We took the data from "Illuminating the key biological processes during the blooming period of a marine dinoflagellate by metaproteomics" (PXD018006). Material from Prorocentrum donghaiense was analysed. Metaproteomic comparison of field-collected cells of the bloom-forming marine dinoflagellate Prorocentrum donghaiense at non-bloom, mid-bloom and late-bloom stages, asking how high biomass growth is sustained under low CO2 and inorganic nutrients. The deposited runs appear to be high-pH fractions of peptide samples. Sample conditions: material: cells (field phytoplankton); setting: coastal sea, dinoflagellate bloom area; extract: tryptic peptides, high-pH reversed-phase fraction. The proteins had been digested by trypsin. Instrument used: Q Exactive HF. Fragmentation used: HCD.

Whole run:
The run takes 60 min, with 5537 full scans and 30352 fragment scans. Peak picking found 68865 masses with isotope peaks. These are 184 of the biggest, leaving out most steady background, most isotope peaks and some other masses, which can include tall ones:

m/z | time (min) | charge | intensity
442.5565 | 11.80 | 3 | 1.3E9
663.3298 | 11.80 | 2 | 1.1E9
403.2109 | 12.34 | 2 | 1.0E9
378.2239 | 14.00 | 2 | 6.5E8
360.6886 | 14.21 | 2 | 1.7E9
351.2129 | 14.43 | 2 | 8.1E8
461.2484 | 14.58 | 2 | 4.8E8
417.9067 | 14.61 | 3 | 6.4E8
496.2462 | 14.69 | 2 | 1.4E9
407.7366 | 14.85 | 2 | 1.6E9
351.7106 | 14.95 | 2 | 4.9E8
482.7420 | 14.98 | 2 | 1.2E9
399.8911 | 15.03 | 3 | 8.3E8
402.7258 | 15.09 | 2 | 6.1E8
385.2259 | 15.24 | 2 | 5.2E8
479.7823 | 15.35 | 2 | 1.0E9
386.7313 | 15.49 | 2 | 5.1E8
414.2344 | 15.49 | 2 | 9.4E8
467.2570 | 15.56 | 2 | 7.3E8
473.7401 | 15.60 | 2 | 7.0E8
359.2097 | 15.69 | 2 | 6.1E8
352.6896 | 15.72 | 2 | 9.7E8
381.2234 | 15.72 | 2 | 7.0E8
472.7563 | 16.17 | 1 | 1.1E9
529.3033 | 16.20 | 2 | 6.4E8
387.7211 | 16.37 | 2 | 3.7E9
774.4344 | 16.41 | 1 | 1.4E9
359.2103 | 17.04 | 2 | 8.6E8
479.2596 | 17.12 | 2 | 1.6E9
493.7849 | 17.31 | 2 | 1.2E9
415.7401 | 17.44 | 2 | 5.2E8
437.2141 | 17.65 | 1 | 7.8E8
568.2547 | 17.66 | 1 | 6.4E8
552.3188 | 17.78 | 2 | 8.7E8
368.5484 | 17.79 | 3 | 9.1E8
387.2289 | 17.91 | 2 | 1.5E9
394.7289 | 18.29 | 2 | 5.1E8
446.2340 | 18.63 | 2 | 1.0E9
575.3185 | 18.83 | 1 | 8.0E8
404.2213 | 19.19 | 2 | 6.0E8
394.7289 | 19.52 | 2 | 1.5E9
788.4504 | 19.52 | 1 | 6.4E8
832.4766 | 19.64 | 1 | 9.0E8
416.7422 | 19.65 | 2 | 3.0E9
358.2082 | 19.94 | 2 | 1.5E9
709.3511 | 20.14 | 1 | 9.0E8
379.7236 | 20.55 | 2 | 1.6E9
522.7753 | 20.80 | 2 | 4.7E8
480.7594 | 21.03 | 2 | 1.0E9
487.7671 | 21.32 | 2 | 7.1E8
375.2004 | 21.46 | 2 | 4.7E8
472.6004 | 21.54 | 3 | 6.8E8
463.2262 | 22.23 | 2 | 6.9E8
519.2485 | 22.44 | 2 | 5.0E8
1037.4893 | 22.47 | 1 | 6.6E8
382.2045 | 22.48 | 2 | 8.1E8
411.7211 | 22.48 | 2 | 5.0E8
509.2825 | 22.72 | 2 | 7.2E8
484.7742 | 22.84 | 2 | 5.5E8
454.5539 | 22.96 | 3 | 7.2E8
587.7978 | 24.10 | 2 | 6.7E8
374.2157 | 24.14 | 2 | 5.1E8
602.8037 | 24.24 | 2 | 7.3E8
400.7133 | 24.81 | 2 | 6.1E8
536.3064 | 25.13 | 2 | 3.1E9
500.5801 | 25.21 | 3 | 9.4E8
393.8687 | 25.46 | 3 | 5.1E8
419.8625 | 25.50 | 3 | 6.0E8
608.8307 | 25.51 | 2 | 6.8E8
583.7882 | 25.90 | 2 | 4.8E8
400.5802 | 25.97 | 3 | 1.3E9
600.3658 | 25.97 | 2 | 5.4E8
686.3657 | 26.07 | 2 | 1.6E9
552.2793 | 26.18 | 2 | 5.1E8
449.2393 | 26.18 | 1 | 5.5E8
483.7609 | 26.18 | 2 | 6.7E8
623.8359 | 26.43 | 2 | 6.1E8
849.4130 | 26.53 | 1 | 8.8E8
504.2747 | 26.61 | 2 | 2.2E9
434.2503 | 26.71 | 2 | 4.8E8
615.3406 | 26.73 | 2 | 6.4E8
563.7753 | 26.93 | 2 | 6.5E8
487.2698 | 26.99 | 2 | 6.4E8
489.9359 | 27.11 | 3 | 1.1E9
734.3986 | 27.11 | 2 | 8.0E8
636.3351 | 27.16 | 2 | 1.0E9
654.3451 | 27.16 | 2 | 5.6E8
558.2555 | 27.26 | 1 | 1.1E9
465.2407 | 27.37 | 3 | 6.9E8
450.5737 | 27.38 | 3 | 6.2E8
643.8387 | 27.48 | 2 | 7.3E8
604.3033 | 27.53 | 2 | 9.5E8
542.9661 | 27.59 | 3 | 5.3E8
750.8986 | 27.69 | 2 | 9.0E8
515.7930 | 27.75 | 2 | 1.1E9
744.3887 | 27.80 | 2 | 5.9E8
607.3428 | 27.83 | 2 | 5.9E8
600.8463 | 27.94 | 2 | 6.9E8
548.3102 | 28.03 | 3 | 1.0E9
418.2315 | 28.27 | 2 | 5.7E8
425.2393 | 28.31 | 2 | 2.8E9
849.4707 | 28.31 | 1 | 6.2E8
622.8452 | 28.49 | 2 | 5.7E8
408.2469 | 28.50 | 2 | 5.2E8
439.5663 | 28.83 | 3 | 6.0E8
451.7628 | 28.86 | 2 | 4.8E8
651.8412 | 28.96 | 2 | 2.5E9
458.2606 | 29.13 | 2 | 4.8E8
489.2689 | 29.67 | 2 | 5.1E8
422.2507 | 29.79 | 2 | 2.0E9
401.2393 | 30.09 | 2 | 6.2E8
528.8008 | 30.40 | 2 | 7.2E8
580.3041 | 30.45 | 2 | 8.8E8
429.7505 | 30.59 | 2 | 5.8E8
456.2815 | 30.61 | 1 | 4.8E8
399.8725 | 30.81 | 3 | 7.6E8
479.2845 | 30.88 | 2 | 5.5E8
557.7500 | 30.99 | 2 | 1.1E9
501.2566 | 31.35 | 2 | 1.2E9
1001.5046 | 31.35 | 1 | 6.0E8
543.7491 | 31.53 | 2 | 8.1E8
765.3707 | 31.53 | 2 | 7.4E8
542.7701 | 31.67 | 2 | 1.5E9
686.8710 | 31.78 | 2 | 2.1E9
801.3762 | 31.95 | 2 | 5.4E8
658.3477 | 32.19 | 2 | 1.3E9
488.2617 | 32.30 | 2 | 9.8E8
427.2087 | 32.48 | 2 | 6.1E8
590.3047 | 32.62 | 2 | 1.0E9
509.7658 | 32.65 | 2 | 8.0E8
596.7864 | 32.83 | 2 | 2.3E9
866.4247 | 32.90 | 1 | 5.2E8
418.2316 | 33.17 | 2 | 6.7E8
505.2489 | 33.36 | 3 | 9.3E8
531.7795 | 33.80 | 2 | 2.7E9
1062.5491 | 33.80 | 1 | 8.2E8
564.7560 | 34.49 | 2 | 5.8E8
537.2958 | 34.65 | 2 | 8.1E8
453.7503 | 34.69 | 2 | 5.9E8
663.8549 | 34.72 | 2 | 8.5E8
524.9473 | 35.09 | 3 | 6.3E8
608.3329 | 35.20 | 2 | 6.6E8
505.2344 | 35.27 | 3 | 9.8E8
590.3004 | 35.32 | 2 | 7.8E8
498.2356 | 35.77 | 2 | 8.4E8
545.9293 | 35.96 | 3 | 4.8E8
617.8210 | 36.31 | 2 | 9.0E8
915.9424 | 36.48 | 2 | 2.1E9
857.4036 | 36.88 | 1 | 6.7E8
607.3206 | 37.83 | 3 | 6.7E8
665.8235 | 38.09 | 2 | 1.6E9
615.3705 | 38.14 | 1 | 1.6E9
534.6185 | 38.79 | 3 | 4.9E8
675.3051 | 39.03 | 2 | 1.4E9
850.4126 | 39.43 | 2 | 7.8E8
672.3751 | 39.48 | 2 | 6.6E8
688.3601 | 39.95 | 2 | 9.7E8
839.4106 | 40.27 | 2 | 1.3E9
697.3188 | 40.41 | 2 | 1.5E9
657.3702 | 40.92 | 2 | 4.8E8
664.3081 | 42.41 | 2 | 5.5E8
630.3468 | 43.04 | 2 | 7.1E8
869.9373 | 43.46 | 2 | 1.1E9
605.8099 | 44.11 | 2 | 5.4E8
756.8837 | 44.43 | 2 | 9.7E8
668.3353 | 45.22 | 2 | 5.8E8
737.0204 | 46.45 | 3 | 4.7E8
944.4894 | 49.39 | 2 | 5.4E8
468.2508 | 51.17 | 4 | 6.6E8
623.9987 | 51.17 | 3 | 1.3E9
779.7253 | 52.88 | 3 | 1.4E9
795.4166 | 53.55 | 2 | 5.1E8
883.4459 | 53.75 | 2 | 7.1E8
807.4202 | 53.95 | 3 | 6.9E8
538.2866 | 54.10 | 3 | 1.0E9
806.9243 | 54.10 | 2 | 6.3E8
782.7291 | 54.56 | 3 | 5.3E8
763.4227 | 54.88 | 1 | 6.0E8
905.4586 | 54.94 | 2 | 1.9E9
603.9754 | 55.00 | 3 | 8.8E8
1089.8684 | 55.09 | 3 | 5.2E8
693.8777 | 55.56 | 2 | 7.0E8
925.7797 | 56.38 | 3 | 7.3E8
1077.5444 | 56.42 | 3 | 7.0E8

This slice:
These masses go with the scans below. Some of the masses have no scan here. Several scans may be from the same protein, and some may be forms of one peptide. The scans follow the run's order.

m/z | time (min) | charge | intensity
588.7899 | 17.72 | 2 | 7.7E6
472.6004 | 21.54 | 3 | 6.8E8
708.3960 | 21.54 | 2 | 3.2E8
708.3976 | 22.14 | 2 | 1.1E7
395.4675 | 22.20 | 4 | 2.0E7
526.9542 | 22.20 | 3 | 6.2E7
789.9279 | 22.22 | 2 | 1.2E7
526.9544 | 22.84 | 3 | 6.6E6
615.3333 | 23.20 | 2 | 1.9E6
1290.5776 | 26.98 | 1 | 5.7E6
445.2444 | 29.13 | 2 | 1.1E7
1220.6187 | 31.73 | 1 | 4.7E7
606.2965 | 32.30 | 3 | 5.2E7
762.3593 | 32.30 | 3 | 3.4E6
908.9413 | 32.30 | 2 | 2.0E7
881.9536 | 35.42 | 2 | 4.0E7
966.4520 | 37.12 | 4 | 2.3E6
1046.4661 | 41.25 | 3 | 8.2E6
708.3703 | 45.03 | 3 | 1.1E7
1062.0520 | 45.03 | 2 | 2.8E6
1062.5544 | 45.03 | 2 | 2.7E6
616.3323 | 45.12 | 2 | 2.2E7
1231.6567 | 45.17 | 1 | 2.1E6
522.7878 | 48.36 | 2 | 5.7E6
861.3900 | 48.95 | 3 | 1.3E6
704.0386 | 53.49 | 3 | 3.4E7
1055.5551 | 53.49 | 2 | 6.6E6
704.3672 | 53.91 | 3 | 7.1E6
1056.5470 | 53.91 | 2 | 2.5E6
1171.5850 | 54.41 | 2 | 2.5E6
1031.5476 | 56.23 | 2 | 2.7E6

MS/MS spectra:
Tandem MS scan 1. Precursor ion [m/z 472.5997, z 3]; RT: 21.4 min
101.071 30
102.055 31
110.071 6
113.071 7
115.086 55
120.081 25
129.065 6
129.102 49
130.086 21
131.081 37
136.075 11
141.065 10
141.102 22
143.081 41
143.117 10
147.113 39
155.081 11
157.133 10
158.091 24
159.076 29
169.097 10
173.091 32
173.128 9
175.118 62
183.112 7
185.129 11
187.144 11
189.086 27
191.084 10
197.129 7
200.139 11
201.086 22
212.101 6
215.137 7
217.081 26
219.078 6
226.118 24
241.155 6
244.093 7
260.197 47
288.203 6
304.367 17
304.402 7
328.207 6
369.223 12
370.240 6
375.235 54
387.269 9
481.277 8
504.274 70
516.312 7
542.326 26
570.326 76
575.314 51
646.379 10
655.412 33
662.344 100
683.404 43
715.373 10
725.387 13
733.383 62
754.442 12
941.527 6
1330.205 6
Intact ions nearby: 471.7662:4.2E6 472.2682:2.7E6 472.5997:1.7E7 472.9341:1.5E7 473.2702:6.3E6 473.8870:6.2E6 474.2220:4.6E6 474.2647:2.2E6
Match: unknown

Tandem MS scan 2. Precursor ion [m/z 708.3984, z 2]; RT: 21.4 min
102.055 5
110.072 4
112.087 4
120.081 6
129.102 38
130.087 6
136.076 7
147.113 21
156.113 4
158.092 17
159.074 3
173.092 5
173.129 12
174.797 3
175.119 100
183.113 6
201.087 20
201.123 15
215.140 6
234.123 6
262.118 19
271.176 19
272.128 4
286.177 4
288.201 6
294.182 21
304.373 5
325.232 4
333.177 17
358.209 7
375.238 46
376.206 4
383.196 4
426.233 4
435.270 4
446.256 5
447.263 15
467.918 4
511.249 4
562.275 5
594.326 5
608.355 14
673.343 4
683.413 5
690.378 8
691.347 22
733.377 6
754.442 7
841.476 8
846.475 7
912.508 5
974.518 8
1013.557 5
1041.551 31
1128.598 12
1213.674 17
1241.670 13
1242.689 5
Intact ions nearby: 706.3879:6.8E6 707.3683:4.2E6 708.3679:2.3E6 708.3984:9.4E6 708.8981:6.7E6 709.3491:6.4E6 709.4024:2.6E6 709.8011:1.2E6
Match: unknown

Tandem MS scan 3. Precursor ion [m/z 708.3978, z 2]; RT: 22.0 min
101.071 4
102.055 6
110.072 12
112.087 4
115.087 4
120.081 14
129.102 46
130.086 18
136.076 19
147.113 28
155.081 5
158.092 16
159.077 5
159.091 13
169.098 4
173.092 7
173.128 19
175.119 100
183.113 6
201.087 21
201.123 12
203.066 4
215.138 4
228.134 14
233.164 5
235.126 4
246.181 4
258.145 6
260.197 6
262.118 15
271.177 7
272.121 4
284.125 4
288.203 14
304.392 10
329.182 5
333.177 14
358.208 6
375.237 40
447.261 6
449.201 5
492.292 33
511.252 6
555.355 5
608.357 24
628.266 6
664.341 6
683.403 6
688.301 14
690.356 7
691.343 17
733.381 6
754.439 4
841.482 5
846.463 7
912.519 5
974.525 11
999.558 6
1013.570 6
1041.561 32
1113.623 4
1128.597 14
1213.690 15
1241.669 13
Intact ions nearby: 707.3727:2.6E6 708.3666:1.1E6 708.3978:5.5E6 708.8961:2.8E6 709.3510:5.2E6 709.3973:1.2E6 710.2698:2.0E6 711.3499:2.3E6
Match: not identified

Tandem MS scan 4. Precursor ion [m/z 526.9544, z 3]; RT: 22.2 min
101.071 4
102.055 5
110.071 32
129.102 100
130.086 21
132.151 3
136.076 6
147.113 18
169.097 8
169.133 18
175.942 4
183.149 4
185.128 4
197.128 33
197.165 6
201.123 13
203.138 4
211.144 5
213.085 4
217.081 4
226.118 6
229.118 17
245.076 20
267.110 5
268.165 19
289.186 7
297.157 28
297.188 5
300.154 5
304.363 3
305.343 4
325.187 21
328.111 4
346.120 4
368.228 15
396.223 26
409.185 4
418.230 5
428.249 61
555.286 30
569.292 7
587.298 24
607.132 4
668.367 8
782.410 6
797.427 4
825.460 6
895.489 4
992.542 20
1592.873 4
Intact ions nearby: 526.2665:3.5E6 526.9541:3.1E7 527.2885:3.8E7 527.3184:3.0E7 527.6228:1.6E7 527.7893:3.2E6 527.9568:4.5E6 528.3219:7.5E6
Match: KIDETPLNIHEAAK (99%)
Source protein: Uncharacterized protein (PCOR1329_LOCUS64377, A0ABN9W615, Prorocentrum cordatum)
Peak labels:
147.113 y1+
289.186 y3+
418.230 y4+
555.286 y5+
668.367 y6+
782.410 y7+
895.489 y8+
992.542 y9+
587.298 b5+
797.427 b7+
129.102 y1-H2O+
130.086 y1-NH3+
201.123 y2-NH3+
569.292 b5-H2O+
325.187 internal PLN
328.111 internal DET-H2O
346.120 internal DET
102.055 Imm-E
110.071 Imm-H

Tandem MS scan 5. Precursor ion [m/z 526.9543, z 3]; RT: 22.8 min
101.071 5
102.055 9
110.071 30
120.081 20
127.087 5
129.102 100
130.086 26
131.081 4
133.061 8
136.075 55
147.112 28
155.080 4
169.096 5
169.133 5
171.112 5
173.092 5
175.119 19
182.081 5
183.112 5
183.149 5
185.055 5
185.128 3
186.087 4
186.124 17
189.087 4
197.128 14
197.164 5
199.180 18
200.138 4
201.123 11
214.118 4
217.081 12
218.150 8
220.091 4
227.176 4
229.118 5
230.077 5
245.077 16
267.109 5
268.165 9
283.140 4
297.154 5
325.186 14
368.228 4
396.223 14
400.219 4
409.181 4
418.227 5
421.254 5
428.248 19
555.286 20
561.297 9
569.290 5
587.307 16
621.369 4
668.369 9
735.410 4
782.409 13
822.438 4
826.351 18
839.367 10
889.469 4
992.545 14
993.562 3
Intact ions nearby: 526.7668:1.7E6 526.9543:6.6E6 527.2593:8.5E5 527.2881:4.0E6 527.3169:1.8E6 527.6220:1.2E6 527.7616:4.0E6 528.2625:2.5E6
Same precursor as scan 4. Recurring here: scan 4's b5+, y1+, y4+, y5+, y6+, y7+ and y9+.
Match: KIDETPLNIHEAAK (99%)
Source protein: Uncharacterized protein (PCOR1329_LOCUS64377, A0ABN9W615, Prorocentrum cordatum)
Peak labels:
147.112 y1+
218.150 y2+
418.227 y4+
555.286 y5+
668.369 y6+
782.409 y7+
992.545 y9+
587.307 b5+
129.102 y1-H2O+
130.086 y1-NH3+
200.138 y2-H2O+
201.123 y2-NH3+
400.219 y4-H2O+
569.290 b5-H2O+
325.186 internal PLN
409.181 internal HEAA
102.055 Imm-E
110.071 Imm-H

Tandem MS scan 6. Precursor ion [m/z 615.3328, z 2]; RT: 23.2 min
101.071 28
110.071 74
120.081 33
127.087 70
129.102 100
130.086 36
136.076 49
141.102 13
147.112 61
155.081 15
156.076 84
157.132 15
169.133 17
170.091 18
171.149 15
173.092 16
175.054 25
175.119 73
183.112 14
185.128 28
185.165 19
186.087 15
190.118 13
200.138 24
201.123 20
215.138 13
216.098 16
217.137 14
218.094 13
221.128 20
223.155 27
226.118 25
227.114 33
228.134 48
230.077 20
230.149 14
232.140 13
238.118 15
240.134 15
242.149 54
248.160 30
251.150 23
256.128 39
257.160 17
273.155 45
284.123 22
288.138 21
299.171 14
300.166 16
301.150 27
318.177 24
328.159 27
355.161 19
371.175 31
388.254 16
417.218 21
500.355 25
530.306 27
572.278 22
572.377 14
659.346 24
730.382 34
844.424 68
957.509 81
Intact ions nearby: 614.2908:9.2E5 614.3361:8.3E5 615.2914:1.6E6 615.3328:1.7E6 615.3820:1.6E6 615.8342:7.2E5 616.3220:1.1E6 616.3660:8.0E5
Match: TK(carb)LNAELANGR (60%); alternatively (carb)-TKLNAELANGR (15%); alternatively (carb)-TKLNAEIANGR (10%)
Source protein: Uncharacterized protein (PCOR1329_LOCUS20002, A0ABN9RH50, Prorocentrum cordatum)
Peak labels (top candidate):
175.119 y1+
232.140 y2+
417.218 y4+
530.306 y5+
659.346 y6+
730.382 y7+
844.424 y8+
957.509 y9+
273.155 b2+
256.128 b2-NH3+
299.171 internal LNA

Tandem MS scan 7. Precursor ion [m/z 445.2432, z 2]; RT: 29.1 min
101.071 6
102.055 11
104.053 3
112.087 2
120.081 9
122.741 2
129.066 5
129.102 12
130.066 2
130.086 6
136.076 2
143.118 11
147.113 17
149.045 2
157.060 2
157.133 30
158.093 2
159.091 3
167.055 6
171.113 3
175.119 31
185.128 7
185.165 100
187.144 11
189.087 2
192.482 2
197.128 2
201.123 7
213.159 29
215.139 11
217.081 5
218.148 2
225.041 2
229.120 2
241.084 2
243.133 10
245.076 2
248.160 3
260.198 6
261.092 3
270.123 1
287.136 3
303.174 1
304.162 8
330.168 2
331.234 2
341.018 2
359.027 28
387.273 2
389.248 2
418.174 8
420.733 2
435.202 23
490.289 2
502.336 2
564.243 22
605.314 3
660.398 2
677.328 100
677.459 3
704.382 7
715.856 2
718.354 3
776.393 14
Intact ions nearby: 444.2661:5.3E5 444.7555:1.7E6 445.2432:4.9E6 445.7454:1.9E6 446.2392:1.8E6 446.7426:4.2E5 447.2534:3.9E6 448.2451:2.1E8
Match: LVLEMER (50%); alternatively LVIEMER (50%)
Leucine and isoleucine cannot be told apart here.
Source protein: Uncharacterized protein (PCOR1329_LOCUS61229, A0ABN9VVE0, Prorocentrum cordatum)
Peak labels (top candidate):
175.119 y1+
304.162 y2+
435.202 y3+
564.243 y4+
677.328 y5+
776.393 y6+
213.159 b2+
158.093 y1-NH3+
287.136 y2-NH3+
418.174 y3-NH3+
185.165 a2+
215.139 internal LE-CO
243.133 internal LE
261.092 internal EM
102.055 Imm-E
104.053 Imm-M
112.087 Imm-R-NH3

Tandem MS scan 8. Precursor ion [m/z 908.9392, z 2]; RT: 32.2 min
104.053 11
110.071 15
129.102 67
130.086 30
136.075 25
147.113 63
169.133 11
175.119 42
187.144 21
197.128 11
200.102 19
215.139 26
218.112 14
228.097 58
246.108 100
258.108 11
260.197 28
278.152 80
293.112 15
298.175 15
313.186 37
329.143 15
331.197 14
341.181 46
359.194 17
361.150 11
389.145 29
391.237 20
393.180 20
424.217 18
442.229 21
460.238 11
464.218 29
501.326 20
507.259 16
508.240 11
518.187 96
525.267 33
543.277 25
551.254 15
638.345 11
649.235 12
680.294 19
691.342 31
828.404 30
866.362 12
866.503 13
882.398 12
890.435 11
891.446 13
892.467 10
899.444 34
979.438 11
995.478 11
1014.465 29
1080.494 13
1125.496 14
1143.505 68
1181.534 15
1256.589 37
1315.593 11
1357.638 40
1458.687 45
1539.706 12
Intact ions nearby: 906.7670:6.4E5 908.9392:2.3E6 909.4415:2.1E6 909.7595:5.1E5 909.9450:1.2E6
Match: SGTITTIEDAHNIADMK (99%)
Source protein: Tr-type G domain-containing protein (PCOR1329_LOCUS72743, A0ABN9X609, Prorocentrum cordatum)
Peak labels:
147.113 y1+
278.152 y2+
393.180 y3+
464.218 y4+
691.342 y6+
828.404 y7+
899.444 y8+
1014.465 y9+
1143.505 y10+
1256.589 y11+
1357.638 y12+
1458.687 y13+
246.108 b3+
359.194 b4+
460.238 b5+
129.102 y1-H2O+
130.086 y1-NH3+
1125.496 y10-H2O+
228.097 b3-H2O+
341.181 b4-H2O+
442.229 b5-H2O+
543.277 b6-H2O+
218.112 a3+
331.197 a4+
187.144 internal TI-CO
197.128 internal TI-H2O
215.139 internal TI
104.053 Imm-M
110.071 Imm-H

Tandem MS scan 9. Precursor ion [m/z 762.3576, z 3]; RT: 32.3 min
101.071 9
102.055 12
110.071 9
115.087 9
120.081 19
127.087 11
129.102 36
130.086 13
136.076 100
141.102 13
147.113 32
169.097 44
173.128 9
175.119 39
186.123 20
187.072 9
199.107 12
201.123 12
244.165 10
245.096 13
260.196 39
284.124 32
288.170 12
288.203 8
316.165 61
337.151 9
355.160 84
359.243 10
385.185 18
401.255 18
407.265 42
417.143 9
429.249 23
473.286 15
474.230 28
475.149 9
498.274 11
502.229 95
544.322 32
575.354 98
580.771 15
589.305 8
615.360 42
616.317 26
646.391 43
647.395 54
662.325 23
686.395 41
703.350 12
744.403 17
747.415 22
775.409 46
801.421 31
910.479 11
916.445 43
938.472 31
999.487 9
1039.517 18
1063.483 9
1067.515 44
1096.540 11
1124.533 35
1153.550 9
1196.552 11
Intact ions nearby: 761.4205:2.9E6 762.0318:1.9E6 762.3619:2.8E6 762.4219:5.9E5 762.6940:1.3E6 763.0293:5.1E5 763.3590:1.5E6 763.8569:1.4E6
Match: YRVENLYEGPM(ox)DDAAANAIR picked at isotope +1 (95%)
Source protein: Tr-type G domain-containing protein (PCOR1329_LOCUS72743, A0ABN9X609, Prorocentrum cordatum)
Peak labels:
175.119 y1+
288.203 y2+
359.243 y3+
473.286 y4+
544.322 y5+
615.360 y6+
686.395 y7+
801.421 y8+
916.445 y9+
1063.483 y10+
580.771 y11++
662.325 b5+
775.409 b6+
938.472 b7+
1067.515 b8+
1124.533 b9+
999.487 y10-CH4SO+
747.415 a6+
910.479 a7+
1039.517 a8+
1096.540 a9+
284.124 internal EGP
417.143 internal GPM(ox)D
475.149 internal PM(ox)DD
102.055 Imm-E
136.076 Imm-Y

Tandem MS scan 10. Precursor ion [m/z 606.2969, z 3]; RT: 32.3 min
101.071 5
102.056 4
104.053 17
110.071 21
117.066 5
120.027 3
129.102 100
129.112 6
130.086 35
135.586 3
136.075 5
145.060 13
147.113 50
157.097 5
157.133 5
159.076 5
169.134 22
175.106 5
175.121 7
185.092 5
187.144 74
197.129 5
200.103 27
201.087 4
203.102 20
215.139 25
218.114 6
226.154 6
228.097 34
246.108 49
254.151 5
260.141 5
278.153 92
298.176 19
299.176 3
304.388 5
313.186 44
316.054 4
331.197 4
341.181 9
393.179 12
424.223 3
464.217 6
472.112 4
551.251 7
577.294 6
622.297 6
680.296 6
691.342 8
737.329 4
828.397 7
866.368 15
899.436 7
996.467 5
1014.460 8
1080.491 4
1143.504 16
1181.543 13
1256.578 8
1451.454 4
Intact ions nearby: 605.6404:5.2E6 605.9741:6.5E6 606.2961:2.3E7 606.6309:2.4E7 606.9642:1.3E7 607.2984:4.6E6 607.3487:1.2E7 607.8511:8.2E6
The same neutral mass as scan 8, in a different charge state and at about the same time. Recurring here: that scan's y3+, y4+, y6+, y7+, y8+, y9+, y10+ and y11+.
Match: SGTITTIEDAHNIADMK (99%)
Source protein: Tr-type G domain-containing protein (PCOR1329_LOCUS72743, A0ABN9X609, Prorocentrum cordatum)
Peak labels:
147.113 y1+
278.153 y2+
393.179 y3+
464.217 y4+
577.294 y5+
691.342 y6+
828.397 y7+
899.436 y8+
1014.460 y9+
1143.504 y10+
1256.578 y11+
145.060 b2+
246.108 b3+
129.102 y1-H2O+
130.086 y1-NH3+
260.141 y2-H2O+
228.097 b3-H2O+
341.181 b4-H2O+
117.066 a2+
218.114 a3+
159.076 internal GT
175.106 internal TT-CO
185.092 internal TT-H2O
187.144 internal TI-CO
197.129 internal TI-H2O
203.102 internal TT
215.139 internal TI
102.056 Imm-E
104.053 Imm-M
110.071 Imm-H

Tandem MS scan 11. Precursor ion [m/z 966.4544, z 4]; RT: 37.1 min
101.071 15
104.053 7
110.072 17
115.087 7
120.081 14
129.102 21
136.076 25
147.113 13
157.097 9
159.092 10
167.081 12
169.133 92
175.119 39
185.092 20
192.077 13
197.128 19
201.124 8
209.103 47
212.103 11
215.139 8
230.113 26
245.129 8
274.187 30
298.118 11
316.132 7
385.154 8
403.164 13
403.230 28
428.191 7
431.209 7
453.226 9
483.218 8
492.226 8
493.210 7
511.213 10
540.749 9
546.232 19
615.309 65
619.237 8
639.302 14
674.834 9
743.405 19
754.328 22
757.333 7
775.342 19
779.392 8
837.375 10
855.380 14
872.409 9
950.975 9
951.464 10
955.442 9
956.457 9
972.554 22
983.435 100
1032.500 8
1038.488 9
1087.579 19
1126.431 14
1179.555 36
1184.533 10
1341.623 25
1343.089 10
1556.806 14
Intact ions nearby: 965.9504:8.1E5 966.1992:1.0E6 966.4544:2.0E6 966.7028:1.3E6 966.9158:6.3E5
Match: AHPFWDTQPVPSMSSEYTQDSGPIDDTKKPDEVR picked at isotope +2 (99%)
Source protein: glycylpeptide N-tetradecanoyltransferase (PCOR1329_LOCUS68789, A0ABN9WRX3, Prorocentrum cordatum)
Peak labels:
175.119 y1+
274.187 y2+
403.230 y3+
615.309 y5+
743.405 y6+
972.554 y8+
1087.579 y9+
1556.806 y14+
950.975 y17++
1032.500 y18++
1341.623 y24++
209.103 b2+
453.226 b4+
639.302 b5+
754.328 b6+
855.380 b7+
428.191 b7++
983.435 b8+
492.226 b8++
540.749 b9++
1179.555 b10+
837.375 b7-H2O+
483.218 b8-H2O++
955.442 a8+
157.097 internal PS-CO
167.081 internal PS-H2O
169.133 internal PV-CO
185.092 internal PS
197.128 internal PV
212.103 internal TQ-H2O
230.113 internal TQ
245.129 internal PF
316.132 internal PSM
403.164 internal WDT
431.209 internal PFW
546.232 internal PFWD
619.237 internal PSMSSE
775.342 internal PFWDTQ
101.071 Imm-Q
104.053 Imm-M
110.072 Imm-H
120.081 Imm-F
136.076 Imm-Y
159.092 Imm-W

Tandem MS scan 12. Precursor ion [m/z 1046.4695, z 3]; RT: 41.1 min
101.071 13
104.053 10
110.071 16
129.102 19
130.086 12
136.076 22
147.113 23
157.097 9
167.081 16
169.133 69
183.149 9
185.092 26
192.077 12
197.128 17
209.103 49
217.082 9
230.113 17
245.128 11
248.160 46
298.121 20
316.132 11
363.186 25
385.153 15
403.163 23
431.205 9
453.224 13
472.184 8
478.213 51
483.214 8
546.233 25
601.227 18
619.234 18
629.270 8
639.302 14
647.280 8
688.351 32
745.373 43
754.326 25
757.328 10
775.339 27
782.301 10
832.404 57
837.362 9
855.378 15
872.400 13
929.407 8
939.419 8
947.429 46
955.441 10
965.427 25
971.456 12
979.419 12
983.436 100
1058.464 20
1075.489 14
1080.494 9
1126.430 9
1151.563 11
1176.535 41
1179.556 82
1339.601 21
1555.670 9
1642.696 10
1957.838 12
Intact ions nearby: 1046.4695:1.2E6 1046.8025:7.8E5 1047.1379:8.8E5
Match: AHPFWDTQPVPSMSSEYTQDSGPIDDTK picked at isotope +1 (99%)
Source protein: glycylpeptide N-tetradecanoyltransferase (PCOR1329_LOCUS68789, A0ABN9WRX3, Prorocentrum cordatum)
Peak labels:
147.113 y1+
248.160 y2+
363.186 y3+
478.213 y4+
688.351 y6+
745.373 y7+
832.404 y8+
947.429 y9+
1075.489 y10+
1176.535 y11+
1339.601 y12+
1555.670 y14+
1642.696 y15+
1957.838 y18+
979.419 y18++
209.103 b2+
453.224 b4+
639.302 b5+
754.326 b6+
855.378 b7+
983.436 b8+
1080.494 b9+
1179.556 b10+
129.102 y1-H2O+
130.086 y1-NH3+
1058.464 y10-NH3+
837.362 b7-H2O+
965.427 b8-H2O+
483.214 b8-H2O++
955.441 a8+
1151.563 a10+
157.097 internal PS-CO
167.081 internal PS-H2O
169.133 internal PV-CO
185.092 internal PS
197.128 internal PV
217.082 internal DT
230.113 internal TQ
245.128 internal PF
298.121 internal PSM-H2O
316.132 internal PSM
385.153 internal WDT-H2O
403.163 internal WDT
431.205 internal PFW
546.233 internal PFWD
619.234 internal PSMSSE
647.280 internal PFWDT
775.339 internal PFWDTQ
101.071 Imm-Q
104.053 Imm-M
110.071 Imm-H
136.076 Imm-Y

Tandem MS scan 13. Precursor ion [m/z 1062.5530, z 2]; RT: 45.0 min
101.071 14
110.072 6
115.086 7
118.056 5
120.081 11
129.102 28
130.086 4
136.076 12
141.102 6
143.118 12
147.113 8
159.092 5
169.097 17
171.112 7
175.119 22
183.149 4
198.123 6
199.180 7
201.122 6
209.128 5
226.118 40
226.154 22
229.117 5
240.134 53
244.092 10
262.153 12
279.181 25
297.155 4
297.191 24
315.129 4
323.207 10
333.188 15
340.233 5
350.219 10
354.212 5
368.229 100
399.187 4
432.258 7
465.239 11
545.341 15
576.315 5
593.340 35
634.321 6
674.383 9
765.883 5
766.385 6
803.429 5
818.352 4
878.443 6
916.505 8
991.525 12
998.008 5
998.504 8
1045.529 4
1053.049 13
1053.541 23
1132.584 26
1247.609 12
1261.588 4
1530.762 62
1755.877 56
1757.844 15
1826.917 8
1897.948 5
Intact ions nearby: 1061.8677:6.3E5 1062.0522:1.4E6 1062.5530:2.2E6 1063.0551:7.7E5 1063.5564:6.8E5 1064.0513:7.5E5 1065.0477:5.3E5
Match: KPAAPQPSVDSELEELVASR picked at isotope +1 (99%)
Source protein: Uncharacterized protein (PCOR1329_LOCUS49505, A0ABN9UL65, Prorocentrum cordatum)
Peak labels:
175.119 y1+
262.153 y2+
333.188 y3+
432.258 y4+
545.341 y5+
674.383 y6+
803.429 y7+
916.505 y8+
1132.584 y10+
1247.609 y11+
1530.762 y14+
765.883 y14++
1755.877 y16+
878.443 y16++
1826.917 y17+
1897.948 y18+
998.008 y19++
226.154 b2+
297.191 b3+
368.229 b4+
593.340 b6+
991.525 b10+
209.128 b2-NH3+
279.181 b3-H2O+
350.219 b4-H2O+
576.315 b6-NH3+
340.233 a4+
1053.049 parent-H2O++
1053.541 parent-NH3++
141.102 internal PA-CO
143.118 internal VA-CO
169.097 internal PA
171.112 internal VA
198.123 internal PQ-CO
226.118 internal PQ
240.134 internal PAA
297.155 internal APQ
399.187 internal PSVD
101.071 Imm-Q
766.385 y14++ 13C
998.504 y19++ 13C

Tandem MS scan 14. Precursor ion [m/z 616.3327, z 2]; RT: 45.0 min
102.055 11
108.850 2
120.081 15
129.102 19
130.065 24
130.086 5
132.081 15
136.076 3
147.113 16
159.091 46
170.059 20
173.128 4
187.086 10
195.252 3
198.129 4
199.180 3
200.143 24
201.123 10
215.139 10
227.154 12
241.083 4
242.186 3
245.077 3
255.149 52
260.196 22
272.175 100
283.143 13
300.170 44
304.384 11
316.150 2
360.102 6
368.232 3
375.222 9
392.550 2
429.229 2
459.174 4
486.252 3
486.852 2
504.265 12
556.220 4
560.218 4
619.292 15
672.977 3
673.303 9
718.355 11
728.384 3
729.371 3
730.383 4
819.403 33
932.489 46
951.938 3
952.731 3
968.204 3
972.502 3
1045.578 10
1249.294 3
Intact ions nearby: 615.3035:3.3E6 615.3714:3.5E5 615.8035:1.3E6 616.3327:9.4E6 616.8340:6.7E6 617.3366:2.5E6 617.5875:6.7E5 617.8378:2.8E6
Match: WLITVDEDLK (99%)
Source protein: 26S proteasome non-ATPase regulatory subunit RPN1 C-terminal domain-containing protein (PCOR1329_LOCUS11768, A0ABN9QGN3, Prorocentrum cordatum)
Peak labels:
147.113 y1+
260.196 y2+
375.222 y3+
504.265 y4+
619.292 y5+
718.355 y6+
819.403 y7+
932.489 y8+
1045.578 y9+
300.170 b2+
129.102 y1-H2O+
130.086 y1-NH3+
242.186 y2-H2O+
486.252 y4-H2O+
272.175 a2+
173.128 internal TV-CO
201.123 internal TV
215.139 internal IT
245.077 internal DE
316.150 internal TVD
360.102 internal DED
459.174 internal VDED
102.055 Imm-E
159.091 Imm-W

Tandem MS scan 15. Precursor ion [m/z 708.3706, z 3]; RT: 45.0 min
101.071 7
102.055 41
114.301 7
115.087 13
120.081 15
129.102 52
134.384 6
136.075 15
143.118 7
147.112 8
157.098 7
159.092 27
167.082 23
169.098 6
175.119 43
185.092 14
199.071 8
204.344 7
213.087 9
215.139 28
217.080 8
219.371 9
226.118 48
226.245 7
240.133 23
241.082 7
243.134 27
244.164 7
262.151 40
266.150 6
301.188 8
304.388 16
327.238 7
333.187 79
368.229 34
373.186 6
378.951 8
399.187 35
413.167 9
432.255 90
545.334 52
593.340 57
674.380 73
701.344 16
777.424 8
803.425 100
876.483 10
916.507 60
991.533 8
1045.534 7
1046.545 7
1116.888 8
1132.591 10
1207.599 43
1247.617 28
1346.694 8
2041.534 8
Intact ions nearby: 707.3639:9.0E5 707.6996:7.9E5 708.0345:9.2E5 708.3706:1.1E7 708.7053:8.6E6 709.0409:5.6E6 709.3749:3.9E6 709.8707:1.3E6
Match: KPAAPQPSVDSELEELVASR (99%)
Source protein: Uncharacterized protein (PCOR1329_LOCUS49505, A0ABN9UL65, Prorocentrum cordatum)
Peak labels:
175.119 y1+
262.151 y2+
333.187 y3+
432.255 y4+
545.334 y5+
674.380 y6+
803.425 y7+
916.507 y8+
1045.534 y9+
1132.591 y10+
1247.617 y11+
1346.694 y12+
368.229 b4+
593.340 b6+
777.424 b8+
876.483 b9+
991.533 b10+
1207.599 b12+
157.098 internal PS-CO
167.082 internal PS-H2O
169.098 internal PA
185.092 internal PS
199.071 internal SE-H2O
215.139 internal EL-CO
217.080 internal SE
226.118 internal PQ
240.133 internal PAA
243.134 internal EL
399.187 internal PSVD
101.071 Imm-Q
102.055 Imm-E
1046.545 y9+ 13C

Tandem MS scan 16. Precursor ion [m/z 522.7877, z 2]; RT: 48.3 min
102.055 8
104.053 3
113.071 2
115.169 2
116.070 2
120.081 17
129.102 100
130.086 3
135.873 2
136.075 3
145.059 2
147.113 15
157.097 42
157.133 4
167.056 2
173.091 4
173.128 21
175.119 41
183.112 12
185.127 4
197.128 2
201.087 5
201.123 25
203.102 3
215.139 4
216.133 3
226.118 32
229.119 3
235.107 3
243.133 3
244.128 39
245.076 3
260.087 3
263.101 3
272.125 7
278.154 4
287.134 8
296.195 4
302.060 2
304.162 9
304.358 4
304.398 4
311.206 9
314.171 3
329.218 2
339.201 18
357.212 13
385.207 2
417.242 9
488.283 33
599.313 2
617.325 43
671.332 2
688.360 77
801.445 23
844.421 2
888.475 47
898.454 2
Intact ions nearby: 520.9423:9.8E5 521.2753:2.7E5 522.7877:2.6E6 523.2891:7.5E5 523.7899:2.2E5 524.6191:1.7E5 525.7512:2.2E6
Match: (carb)-LSLAEAIER (90%)
Source protein: YdbS-like PH domain-containing protein (PCOR1329_LOCUS47765, A0ABN9UEN1, Prorocentrum cordatum)
Peak labels:
175.119 y1+
304.162 y2+
417.242 y3+
488.283 y4+
617.325 y5+
688.360 y6+
801.445 y7+
888.475 y8+
157.097 b1+
244.128 b2+
357.212 b3+
287.134 y2-NH3+
599.313 y5-H2O+
671.332 y6-NH3+
226.118 b2-H2O+
339.201 b3-H2O+
129.102 a1+
216.133 a2+
329.218 a3+
157.133 internal LA-CO
173.091 internal AE-CO
173.128 internal SL-CO
183.112 internal SL-H2O
185.127 internal LA
201.087 internal AE
201.123 internal SL
215.139 internal IE-CO
243.133 internal IE
272.125 internal AEA
314.171 internal LAE
385.207 internal LAEA
102.055 Imm-E

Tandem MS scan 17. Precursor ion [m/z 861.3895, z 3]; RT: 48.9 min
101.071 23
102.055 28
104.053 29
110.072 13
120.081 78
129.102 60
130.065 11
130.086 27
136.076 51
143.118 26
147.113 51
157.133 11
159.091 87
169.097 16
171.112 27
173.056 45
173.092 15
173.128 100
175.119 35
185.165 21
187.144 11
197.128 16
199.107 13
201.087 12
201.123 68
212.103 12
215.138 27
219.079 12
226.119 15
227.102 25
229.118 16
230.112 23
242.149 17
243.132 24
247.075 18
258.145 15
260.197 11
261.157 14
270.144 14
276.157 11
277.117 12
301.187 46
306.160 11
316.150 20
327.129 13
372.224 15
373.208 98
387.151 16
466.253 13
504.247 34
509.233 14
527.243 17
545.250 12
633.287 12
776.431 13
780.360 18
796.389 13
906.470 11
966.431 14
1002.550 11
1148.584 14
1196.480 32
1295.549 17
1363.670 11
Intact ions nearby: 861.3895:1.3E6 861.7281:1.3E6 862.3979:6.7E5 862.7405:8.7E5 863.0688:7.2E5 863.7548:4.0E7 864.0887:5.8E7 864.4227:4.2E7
Match: TVDGTAPATLTQMVDDGEFEMPEK (99%)
Source protein: 60S ribosomal protein L12 (PCOR1329_LOCUS60726, A0ABN9VVN1, Prorocentrum cordatum)
Peak labels:
147.113 y1+
276.157 y2+
373.208 y3+
504.247 y4+
633.287 y5+
780.360 y6+
966.431 y8+
1196.480 y10+
1295.549 y11+
201.123 b2+
316.150 b3+
545.250 b6+
129.102 y1-H2O+
130.086 y1-NH3+
258.145 y2-H2O+
527.243 b6-H2O+
796.389 b9-H2O+
173.128 a2+
169.097 internal AP
173.056 internal DG
173.092 internal TA
187.144 internal TL-CO
197.128 internal TL-H2O
199.107 internal PE-CO
212.103 internal TQ-H2O
215.138 internal TL
227.102 internal PE
230.112 internal TQ
270.144 internal TAP
277.117 internal EF
387.151 internal VDDG
101.071 Imm-Q
102.055 Imm-E
104.053 Imm-M
120.081 Imm-F

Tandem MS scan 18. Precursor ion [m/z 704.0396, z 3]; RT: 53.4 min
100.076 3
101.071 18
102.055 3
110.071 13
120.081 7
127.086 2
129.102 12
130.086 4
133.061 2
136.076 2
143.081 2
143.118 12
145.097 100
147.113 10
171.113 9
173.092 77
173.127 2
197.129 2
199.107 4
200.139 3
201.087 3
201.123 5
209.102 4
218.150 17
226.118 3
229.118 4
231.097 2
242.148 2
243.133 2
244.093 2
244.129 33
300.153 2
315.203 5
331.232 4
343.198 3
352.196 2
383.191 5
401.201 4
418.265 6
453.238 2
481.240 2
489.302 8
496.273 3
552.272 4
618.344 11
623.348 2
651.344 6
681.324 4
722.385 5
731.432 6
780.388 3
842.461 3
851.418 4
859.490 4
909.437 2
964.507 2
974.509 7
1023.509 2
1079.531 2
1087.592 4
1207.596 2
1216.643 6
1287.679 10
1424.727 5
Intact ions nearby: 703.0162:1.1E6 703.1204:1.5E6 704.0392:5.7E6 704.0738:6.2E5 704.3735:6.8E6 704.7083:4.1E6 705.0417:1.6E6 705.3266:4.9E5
Match: TAAVETLHAEIDELQASIAK (99%)
Source protein: Uncharacterized protein (PCOR1329_LOCUS75425, A0ABN9XG93, Prorocentrum cordatum)
Peak labels:
147.113 y1+
218.150 y2+
331.232 y3+
418.265 y4+
489.302 y5+
859.490 y8+
974.509 y9+
1087.592 y10+
1216.643 y11+
1287.679 y12+
1424.727 y13+
173.092 b2+
244.129 b3+
343.198 b4+
1023.509 b10+
129.102 y1-H2O+
130.086 y1-NH3+
200.139 y2-H2O+
201.123 y2-NH3+
842.461 y8-NH3+
226.118 b3-H2O+
145.097 a2+
315.203 a4+
143.081 internal AA
143.118 internal AV-CO
171.113 internal AV
201.087 internal AE
209.102 internal HA
229.118 internal VE
231.097 internal ET
242.148 internal LQ
243.133 internal EI
300.153 internal AVE
352.196 internal TLH
401.201 internal AVET
481.240 internal ETLH
101.071 Imm-Q
102.055 Imm-E
110.071 Imm-H

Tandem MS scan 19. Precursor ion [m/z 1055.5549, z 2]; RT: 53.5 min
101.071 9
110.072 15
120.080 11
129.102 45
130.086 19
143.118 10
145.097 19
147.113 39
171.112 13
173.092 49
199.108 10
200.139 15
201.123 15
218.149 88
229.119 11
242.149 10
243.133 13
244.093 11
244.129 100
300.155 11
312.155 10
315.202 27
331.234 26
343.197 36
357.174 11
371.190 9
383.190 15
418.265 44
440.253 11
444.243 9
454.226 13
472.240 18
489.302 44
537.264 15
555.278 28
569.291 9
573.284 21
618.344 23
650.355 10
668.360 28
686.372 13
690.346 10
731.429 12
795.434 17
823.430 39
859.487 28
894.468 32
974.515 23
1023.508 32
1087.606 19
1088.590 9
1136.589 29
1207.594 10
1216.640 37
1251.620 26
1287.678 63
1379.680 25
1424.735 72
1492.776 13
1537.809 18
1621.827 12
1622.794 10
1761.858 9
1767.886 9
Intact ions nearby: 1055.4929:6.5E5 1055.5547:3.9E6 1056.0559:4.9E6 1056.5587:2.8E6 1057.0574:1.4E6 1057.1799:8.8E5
Same neutral mass as scan 18, in a different charge state and at about the same time. The peaks in common include scan 18's y4+, y5+, y8+, y9+, y10+, y11+, y12+ and y13+.
Match: TAAVETLHAEIDELQASIAK (99%)
Source protein: Uncharacterized protein (PCOR1329_LOCUS75425, A0ABN9XG93, Prorocentrum cordatum)
Peak labels:
147.113 y1+
218.149 y2+
331.234 y3+
418.265 y4+
489.302 y5+
859.487 y8+
974.515 y9+
1087.606 y10+
1216.640 y11+
1287.678 y12+
1424.735 y13+
1537.809 y14+
173.092 b2+
244.129 b3+
343.197 b4+
472.240 b5+
573.284 b6+
686.372 b7+
823.430 b8+
894.468 b9+
1023.508 b10+
1136.589 b11+
1251.620 b12+
129.102 y1-H2O+
130.086 y1-NH3+
200.139 y2-H2O+
201.123 y2-NH3+
454.226 b5-H2O+
555.278 b6-H2O+
668.360 b7-H2O+
1761.858 b17-H2O+
145.097 a2+
315.202 a4+
444.243 a5+
795.434 a8+
143.118 internal AV-CO
171.112 internal AV
229.119 internal VE
242.149 internal LQ
243.133 internal EI
300.155 internal AVE
371.190 internal ELQ
101.071 Imm-Q
110.072 Imm-H

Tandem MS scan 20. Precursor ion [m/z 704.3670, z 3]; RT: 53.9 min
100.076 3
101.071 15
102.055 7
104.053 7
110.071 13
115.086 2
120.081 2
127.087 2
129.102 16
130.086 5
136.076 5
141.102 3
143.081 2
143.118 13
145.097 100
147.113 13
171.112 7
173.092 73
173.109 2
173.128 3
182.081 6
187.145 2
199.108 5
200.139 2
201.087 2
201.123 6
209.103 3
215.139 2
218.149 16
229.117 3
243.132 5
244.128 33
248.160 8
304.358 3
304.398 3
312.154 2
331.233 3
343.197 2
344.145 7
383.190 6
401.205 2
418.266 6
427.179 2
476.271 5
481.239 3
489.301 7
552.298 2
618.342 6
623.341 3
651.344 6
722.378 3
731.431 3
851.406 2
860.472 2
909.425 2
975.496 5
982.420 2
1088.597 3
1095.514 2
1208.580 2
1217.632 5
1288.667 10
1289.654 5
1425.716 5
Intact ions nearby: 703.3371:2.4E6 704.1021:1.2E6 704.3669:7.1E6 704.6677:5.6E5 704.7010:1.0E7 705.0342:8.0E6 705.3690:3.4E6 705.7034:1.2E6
Relative to scan 18, this peptide measures about 0.98 Da heavier. Recurring here: that scan's b2+, b3+, b4+, y1+, y2+, y3+, y4+ and y5+. Moved by the same mass: scan 18's y8+ to 860.472, y9+ to 975.496, y11+ to 1217.632, y12+ to 1288.667, y13+ to 1425.716.
Match: TAAVETLHAEIDELQ(deam)ASIAK (99%)
Source protein: Uncharacterized protein (PCOR1329_LOCUS75425, A0ABN9XG93, Prorocentrum cordatum)
Peak labels:
147.113 y1+
218.149 y2+
331.233 y3+
418.266 y4+
489.301 y5+
618.342 y6+
731.431 y7+
860.472 y8+
975.496 y9+
1217.632 y11+
1288.667 y12+
1425.716 y13+
173.092 b2+
244.128 b3+
343.197 b4+
129.102 y1-H2O+
130.086 y1-NH3+
200.139 y2-H2O+
201.123 y2-NH3+
145.097 a2+
115.086 internal AA-CO
143.081 internal AA
143.118 internal AV-CO
171.112 internal AV
187.145 internal TL-CO
201.087 internal AE
209.103 internal HA
215.139 internal TL
229.117 internal VE
243.132 internal EI
401.205 internal AVET
481.239 internal ETLH
102.055 Imm-E
110.071 Imm-H

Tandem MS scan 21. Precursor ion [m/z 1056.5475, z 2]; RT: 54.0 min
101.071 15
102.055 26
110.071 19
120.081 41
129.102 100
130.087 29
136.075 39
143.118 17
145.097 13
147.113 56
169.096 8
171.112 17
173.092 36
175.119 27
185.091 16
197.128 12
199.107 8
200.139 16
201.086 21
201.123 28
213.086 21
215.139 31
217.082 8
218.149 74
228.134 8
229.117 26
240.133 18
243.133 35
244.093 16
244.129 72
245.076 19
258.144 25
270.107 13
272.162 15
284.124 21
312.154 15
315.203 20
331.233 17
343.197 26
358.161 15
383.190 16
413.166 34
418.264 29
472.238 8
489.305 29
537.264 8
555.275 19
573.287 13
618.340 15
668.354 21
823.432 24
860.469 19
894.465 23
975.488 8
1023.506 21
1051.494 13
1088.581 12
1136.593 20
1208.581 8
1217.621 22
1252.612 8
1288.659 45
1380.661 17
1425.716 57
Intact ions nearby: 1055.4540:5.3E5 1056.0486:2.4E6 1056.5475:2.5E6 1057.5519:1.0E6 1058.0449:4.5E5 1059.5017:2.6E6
Match: TAAVETLHAEIDELQ(deam)ASIAK picked at isotope +1 (90%)
Source protein: Uncharacterized protein (PCOR1329_LOCUS75425, A0ABN9XG93, Prorocentrum cordatum)
Peak labels:
147.113 y1+
218.149 y2+
331.233 y3+
418.264 y4+
489.305 y5+
618.340 y6+
860.469 y8+
975.488 y9+
1088.581 y10+
1217.621 y11+
1288.659 y12+
1425.716 y13+
173.092 b2+
244.129 b3+
343.197 b4+
472.238 b5+
573.287 b6+
823.432 b8+
894.465 b9+
1023.506 b10+
1136.593 b11+
1380.661 b13+
129.102 y1-H2O+
130.087 y1-NH3+
200.139 y2-H2O+
201.123 y2-NH3+
555.275 b6-H2O+
668.354 b7-H2O+
145.097 a2+
315.203 a4+
143.118 internal AV-CO
171.112 internal AV
197.128 internal TL-H2O
201.086 internal AE
215.139 internal TL
217.082 internal DE-CO
229.117 internal VE
243.133 internal EI
245.076 internal DE
358.161 internal EID
102.055 Imm-E
110.071 Imm-H

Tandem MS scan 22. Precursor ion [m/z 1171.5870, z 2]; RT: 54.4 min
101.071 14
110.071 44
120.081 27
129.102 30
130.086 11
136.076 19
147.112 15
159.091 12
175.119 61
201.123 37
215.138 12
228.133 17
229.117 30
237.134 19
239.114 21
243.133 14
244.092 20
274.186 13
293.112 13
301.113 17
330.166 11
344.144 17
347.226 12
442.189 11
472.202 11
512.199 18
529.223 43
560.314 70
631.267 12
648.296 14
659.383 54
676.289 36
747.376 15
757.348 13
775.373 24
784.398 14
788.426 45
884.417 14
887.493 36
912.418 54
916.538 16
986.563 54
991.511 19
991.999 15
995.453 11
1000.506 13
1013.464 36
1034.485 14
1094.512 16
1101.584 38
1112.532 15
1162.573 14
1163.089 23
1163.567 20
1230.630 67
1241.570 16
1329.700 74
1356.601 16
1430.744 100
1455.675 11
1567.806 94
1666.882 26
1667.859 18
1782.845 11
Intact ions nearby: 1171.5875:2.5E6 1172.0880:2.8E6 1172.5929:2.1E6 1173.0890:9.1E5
Match: no reliable match

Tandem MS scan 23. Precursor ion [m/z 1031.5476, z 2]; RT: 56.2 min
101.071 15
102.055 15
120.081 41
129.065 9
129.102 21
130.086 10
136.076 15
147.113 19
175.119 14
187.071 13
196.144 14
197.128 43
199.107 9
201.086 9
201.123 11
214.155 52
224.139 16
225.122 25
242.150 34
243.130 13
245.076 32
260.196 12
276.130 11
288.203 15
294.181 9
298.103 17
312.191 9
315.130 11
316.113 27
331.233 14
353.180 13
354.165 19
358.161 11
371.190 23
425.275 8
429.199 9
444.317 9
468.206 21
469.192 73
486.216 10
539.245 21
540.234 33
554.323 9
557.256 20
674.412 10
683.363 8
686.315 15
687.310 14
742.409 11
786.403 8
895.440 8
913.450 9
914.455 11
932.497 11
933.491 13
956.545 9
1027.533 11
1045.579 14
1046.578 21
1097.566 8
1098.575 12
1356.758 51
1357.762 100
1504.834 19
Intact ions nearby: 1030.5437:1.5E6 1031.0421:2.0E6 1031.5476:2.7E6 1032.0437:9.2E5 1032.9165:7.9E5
Match: QLEDAFPTILEETELALK picked at isotope +2 (99%)
Source protein: Aspartyl/asparaginy/proline hydroxylase domain-containing protein (PCOR1329_LOCUS41113, A0ABN9TSB0, Prorocentrum cordatum)
Peak labels:
147.113 y1+
260.196 y2+
331.233 y3+
444.317 y4+
674.412 y6+
932.497 y8+
1045.579 y9+
1356.758 y12+
242.150 b2+
371.190 b3+
486.216 b4+
557.256 b5+
129.102 y1-H2O+
130.086 y1-NH3+
224.139 b2-H2O+
225.122 b2-NH3+
353.180 b3-H2O+
354.165 b3-NH3+
468.206 b4-H2O+
469.192 b4-NH3+
539.245 b5-H2O+
540.234 b5-NH3+
686.315 b6-H2O+
101.071 a1+
214.155 a2+
187.071 internal DA
199.107 internal PT
245.076 internal ED
294.181 internal PTI-H2O
298.103 internal EDA-H2O
312.191 internal PTI
316.113 internal EDA
358.161 internal LED
425.275 internal PTIL
429.199 internal LEDA
683.363 internal PTILEE
102.055 Imm-E
120.081 Imm-F
1046.578 y9+ 13C
1357.762 y12+ 13C

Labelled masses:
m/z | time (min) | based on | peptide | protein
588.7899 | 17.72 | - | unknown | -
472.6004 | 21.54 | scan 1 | unknown | -
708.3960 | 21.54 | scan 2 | unknown | -
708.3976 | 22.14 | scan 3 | unknown | -
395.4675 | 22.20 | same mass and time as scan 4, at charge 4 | KIDETPLNIHEAAK | Uncharacterized protein (A0ABN9W615)
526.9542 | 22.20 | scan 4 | KIDETPLNIHEAAK | Uncharacterized protein (A0ABN9W615)
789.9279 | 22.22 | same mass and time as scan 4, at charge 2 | KIDETPLNIHEAAK | Uncharacterized protein (A0ABN9W615)
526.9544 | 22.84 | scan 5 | KIDETPLNIHEAAK | Uncharacterized protein (A0ABN9W615)
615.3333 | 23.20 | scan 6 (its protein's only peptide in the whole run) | TK(carb)LNAELANGR (site uncertain) | Uncharacterized protein (A0ABN9RH50) (rests on one peptide)
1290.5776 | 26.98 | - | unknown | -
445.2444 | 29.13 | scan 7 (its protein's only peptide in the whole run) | LVLEMER (I or L uncertain) | Uncharacterized protein (A0ABN9VVE0) (rests on one peptide)
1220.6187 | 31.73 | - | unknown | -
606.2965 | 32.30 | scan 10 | SGTITTIEDAHNIADMK | Tr-type G domain-containing protein (A0ABN9X609)
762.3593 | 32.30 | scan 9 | YRVENLYEGPM(ox)DDAAANAIR picked at isotope +1 | Tr-type G domain-containing protein (A0ABN9X609)
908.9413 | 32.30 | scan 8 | SGTITTIEDAHNIADMK | Tr-type G domain-containing protein (A0ABN9X609)
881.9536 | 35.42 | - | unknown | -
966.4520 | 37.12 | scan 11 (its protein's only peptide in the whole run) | AHPFWDTQPVPSMSSEYTQDSGPIDDTKKPDEVR picked at isotope +2 | glycylpeptide N-tetradecanoyltransferase (A0ABN9WRX3) (rests on one peptide)
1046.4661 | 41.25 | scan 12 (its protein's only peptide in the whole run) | AHPFWDTQPVPSMSSEYTQDSGPIDDTK picked at isotope +1 | glycylpeptide N-tetradecanoyltransferase (A0ABN9WRX3) (rests on one peptide)
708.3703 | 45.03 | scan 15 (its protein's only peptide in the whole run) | KPAAPQPSVDSELEELVASR | Uncharacterized protein (A0ABN9UL65) (rests on one peptide)
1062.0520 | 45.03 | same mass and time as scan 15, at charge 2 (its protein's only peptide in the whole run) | KPAAPQPSVDSELEELVASR | Uncharacterized protein (A0ABN9UL65) (rests on one peptide)
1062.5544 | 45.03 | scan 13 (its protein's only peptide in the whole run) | KPAAPQPSVDSELEELVASR picked at isotope +1 | Uncharacterized protein (A0ABN9UL65) (rests on one peptide)
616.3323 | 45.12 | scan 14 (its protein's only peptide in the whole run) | WLITVDEDLK | 26S proteasome non-ATPase regulatory subunit RPN1 C-terminal domain-containing protein (A0ABN9QGN3) (rests on one peptide)
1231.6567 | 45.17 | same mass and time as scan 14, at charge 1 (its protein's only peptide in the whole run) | WLITVDEDLK | 26S proteasome non-ATPase regulatory subunit RPN1 C-terminal domain-containing protein (A0ABN9QGN3) (rests on one peptide)
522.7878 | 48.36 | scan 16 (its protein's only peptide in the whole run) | (carb)-LSLAEAIER | YdbS-like PH domain-containing protein (A0ABN9UEN1) (rests on one peptide)
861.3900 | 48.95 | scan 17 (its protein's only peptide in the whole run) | TVDGTAPATLTQMVDDGEFEMPEK | 60S ribosomal protein L12 (A0ABN9VVN1) (rests on one peptide)
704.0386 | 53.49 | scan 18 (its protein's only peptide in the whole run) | TAAVETLHAEIDELQASIAK | Uncharacterized protein (A0ABN9XG93) (rests on one peptide)
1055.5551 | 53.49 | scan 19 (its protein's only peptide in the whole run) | TAAVETLHAEIDELQASIAK | Uncharacterized protein (A0ABN9XG93) (rests on one peptide)
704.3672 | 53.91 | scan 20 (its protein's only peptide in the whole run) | TAAVETLHAEIDELQ(deam)ASIAK | Uncharacterized protein (A0ABN9XG93) (rests on one peptide)
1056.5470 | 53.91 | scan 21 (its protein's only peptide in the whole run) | TAAVETLHAEIDELQ(deam)ASIAK picked at isotope +1 | Uncharacterized protein (A0ABN9XG93) (rests on one peptide)
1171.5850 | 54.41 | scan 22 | unknown | -
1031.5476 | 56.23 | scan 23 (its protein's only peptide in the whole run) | QLEDAFPTILEETELALK picked at isotope +2 | Aspartyl/asparaginy/proline hydroxylase domain-containing protein (A0ABN9TSB0) (rests on one peptide)

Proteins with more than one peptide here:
- Scans 8, 9 and 10: 2 peptides of Tr-type G domain-containing protein (PCOR1329_LOCUS72743, A0ABN9X609, Prorocentrum cordatum). These scans cover residues 323-342 and 438-454 of its 1016 residues.
- Scans 11 and 12: 2 peptides of glycylpeptide N-tetradecanoyltransferase (PCOR1329_LOCUS68789, A0ABN9WRX3, Prorocentrum cordatum). These scans cover residues 86-119 of its 1005 residues.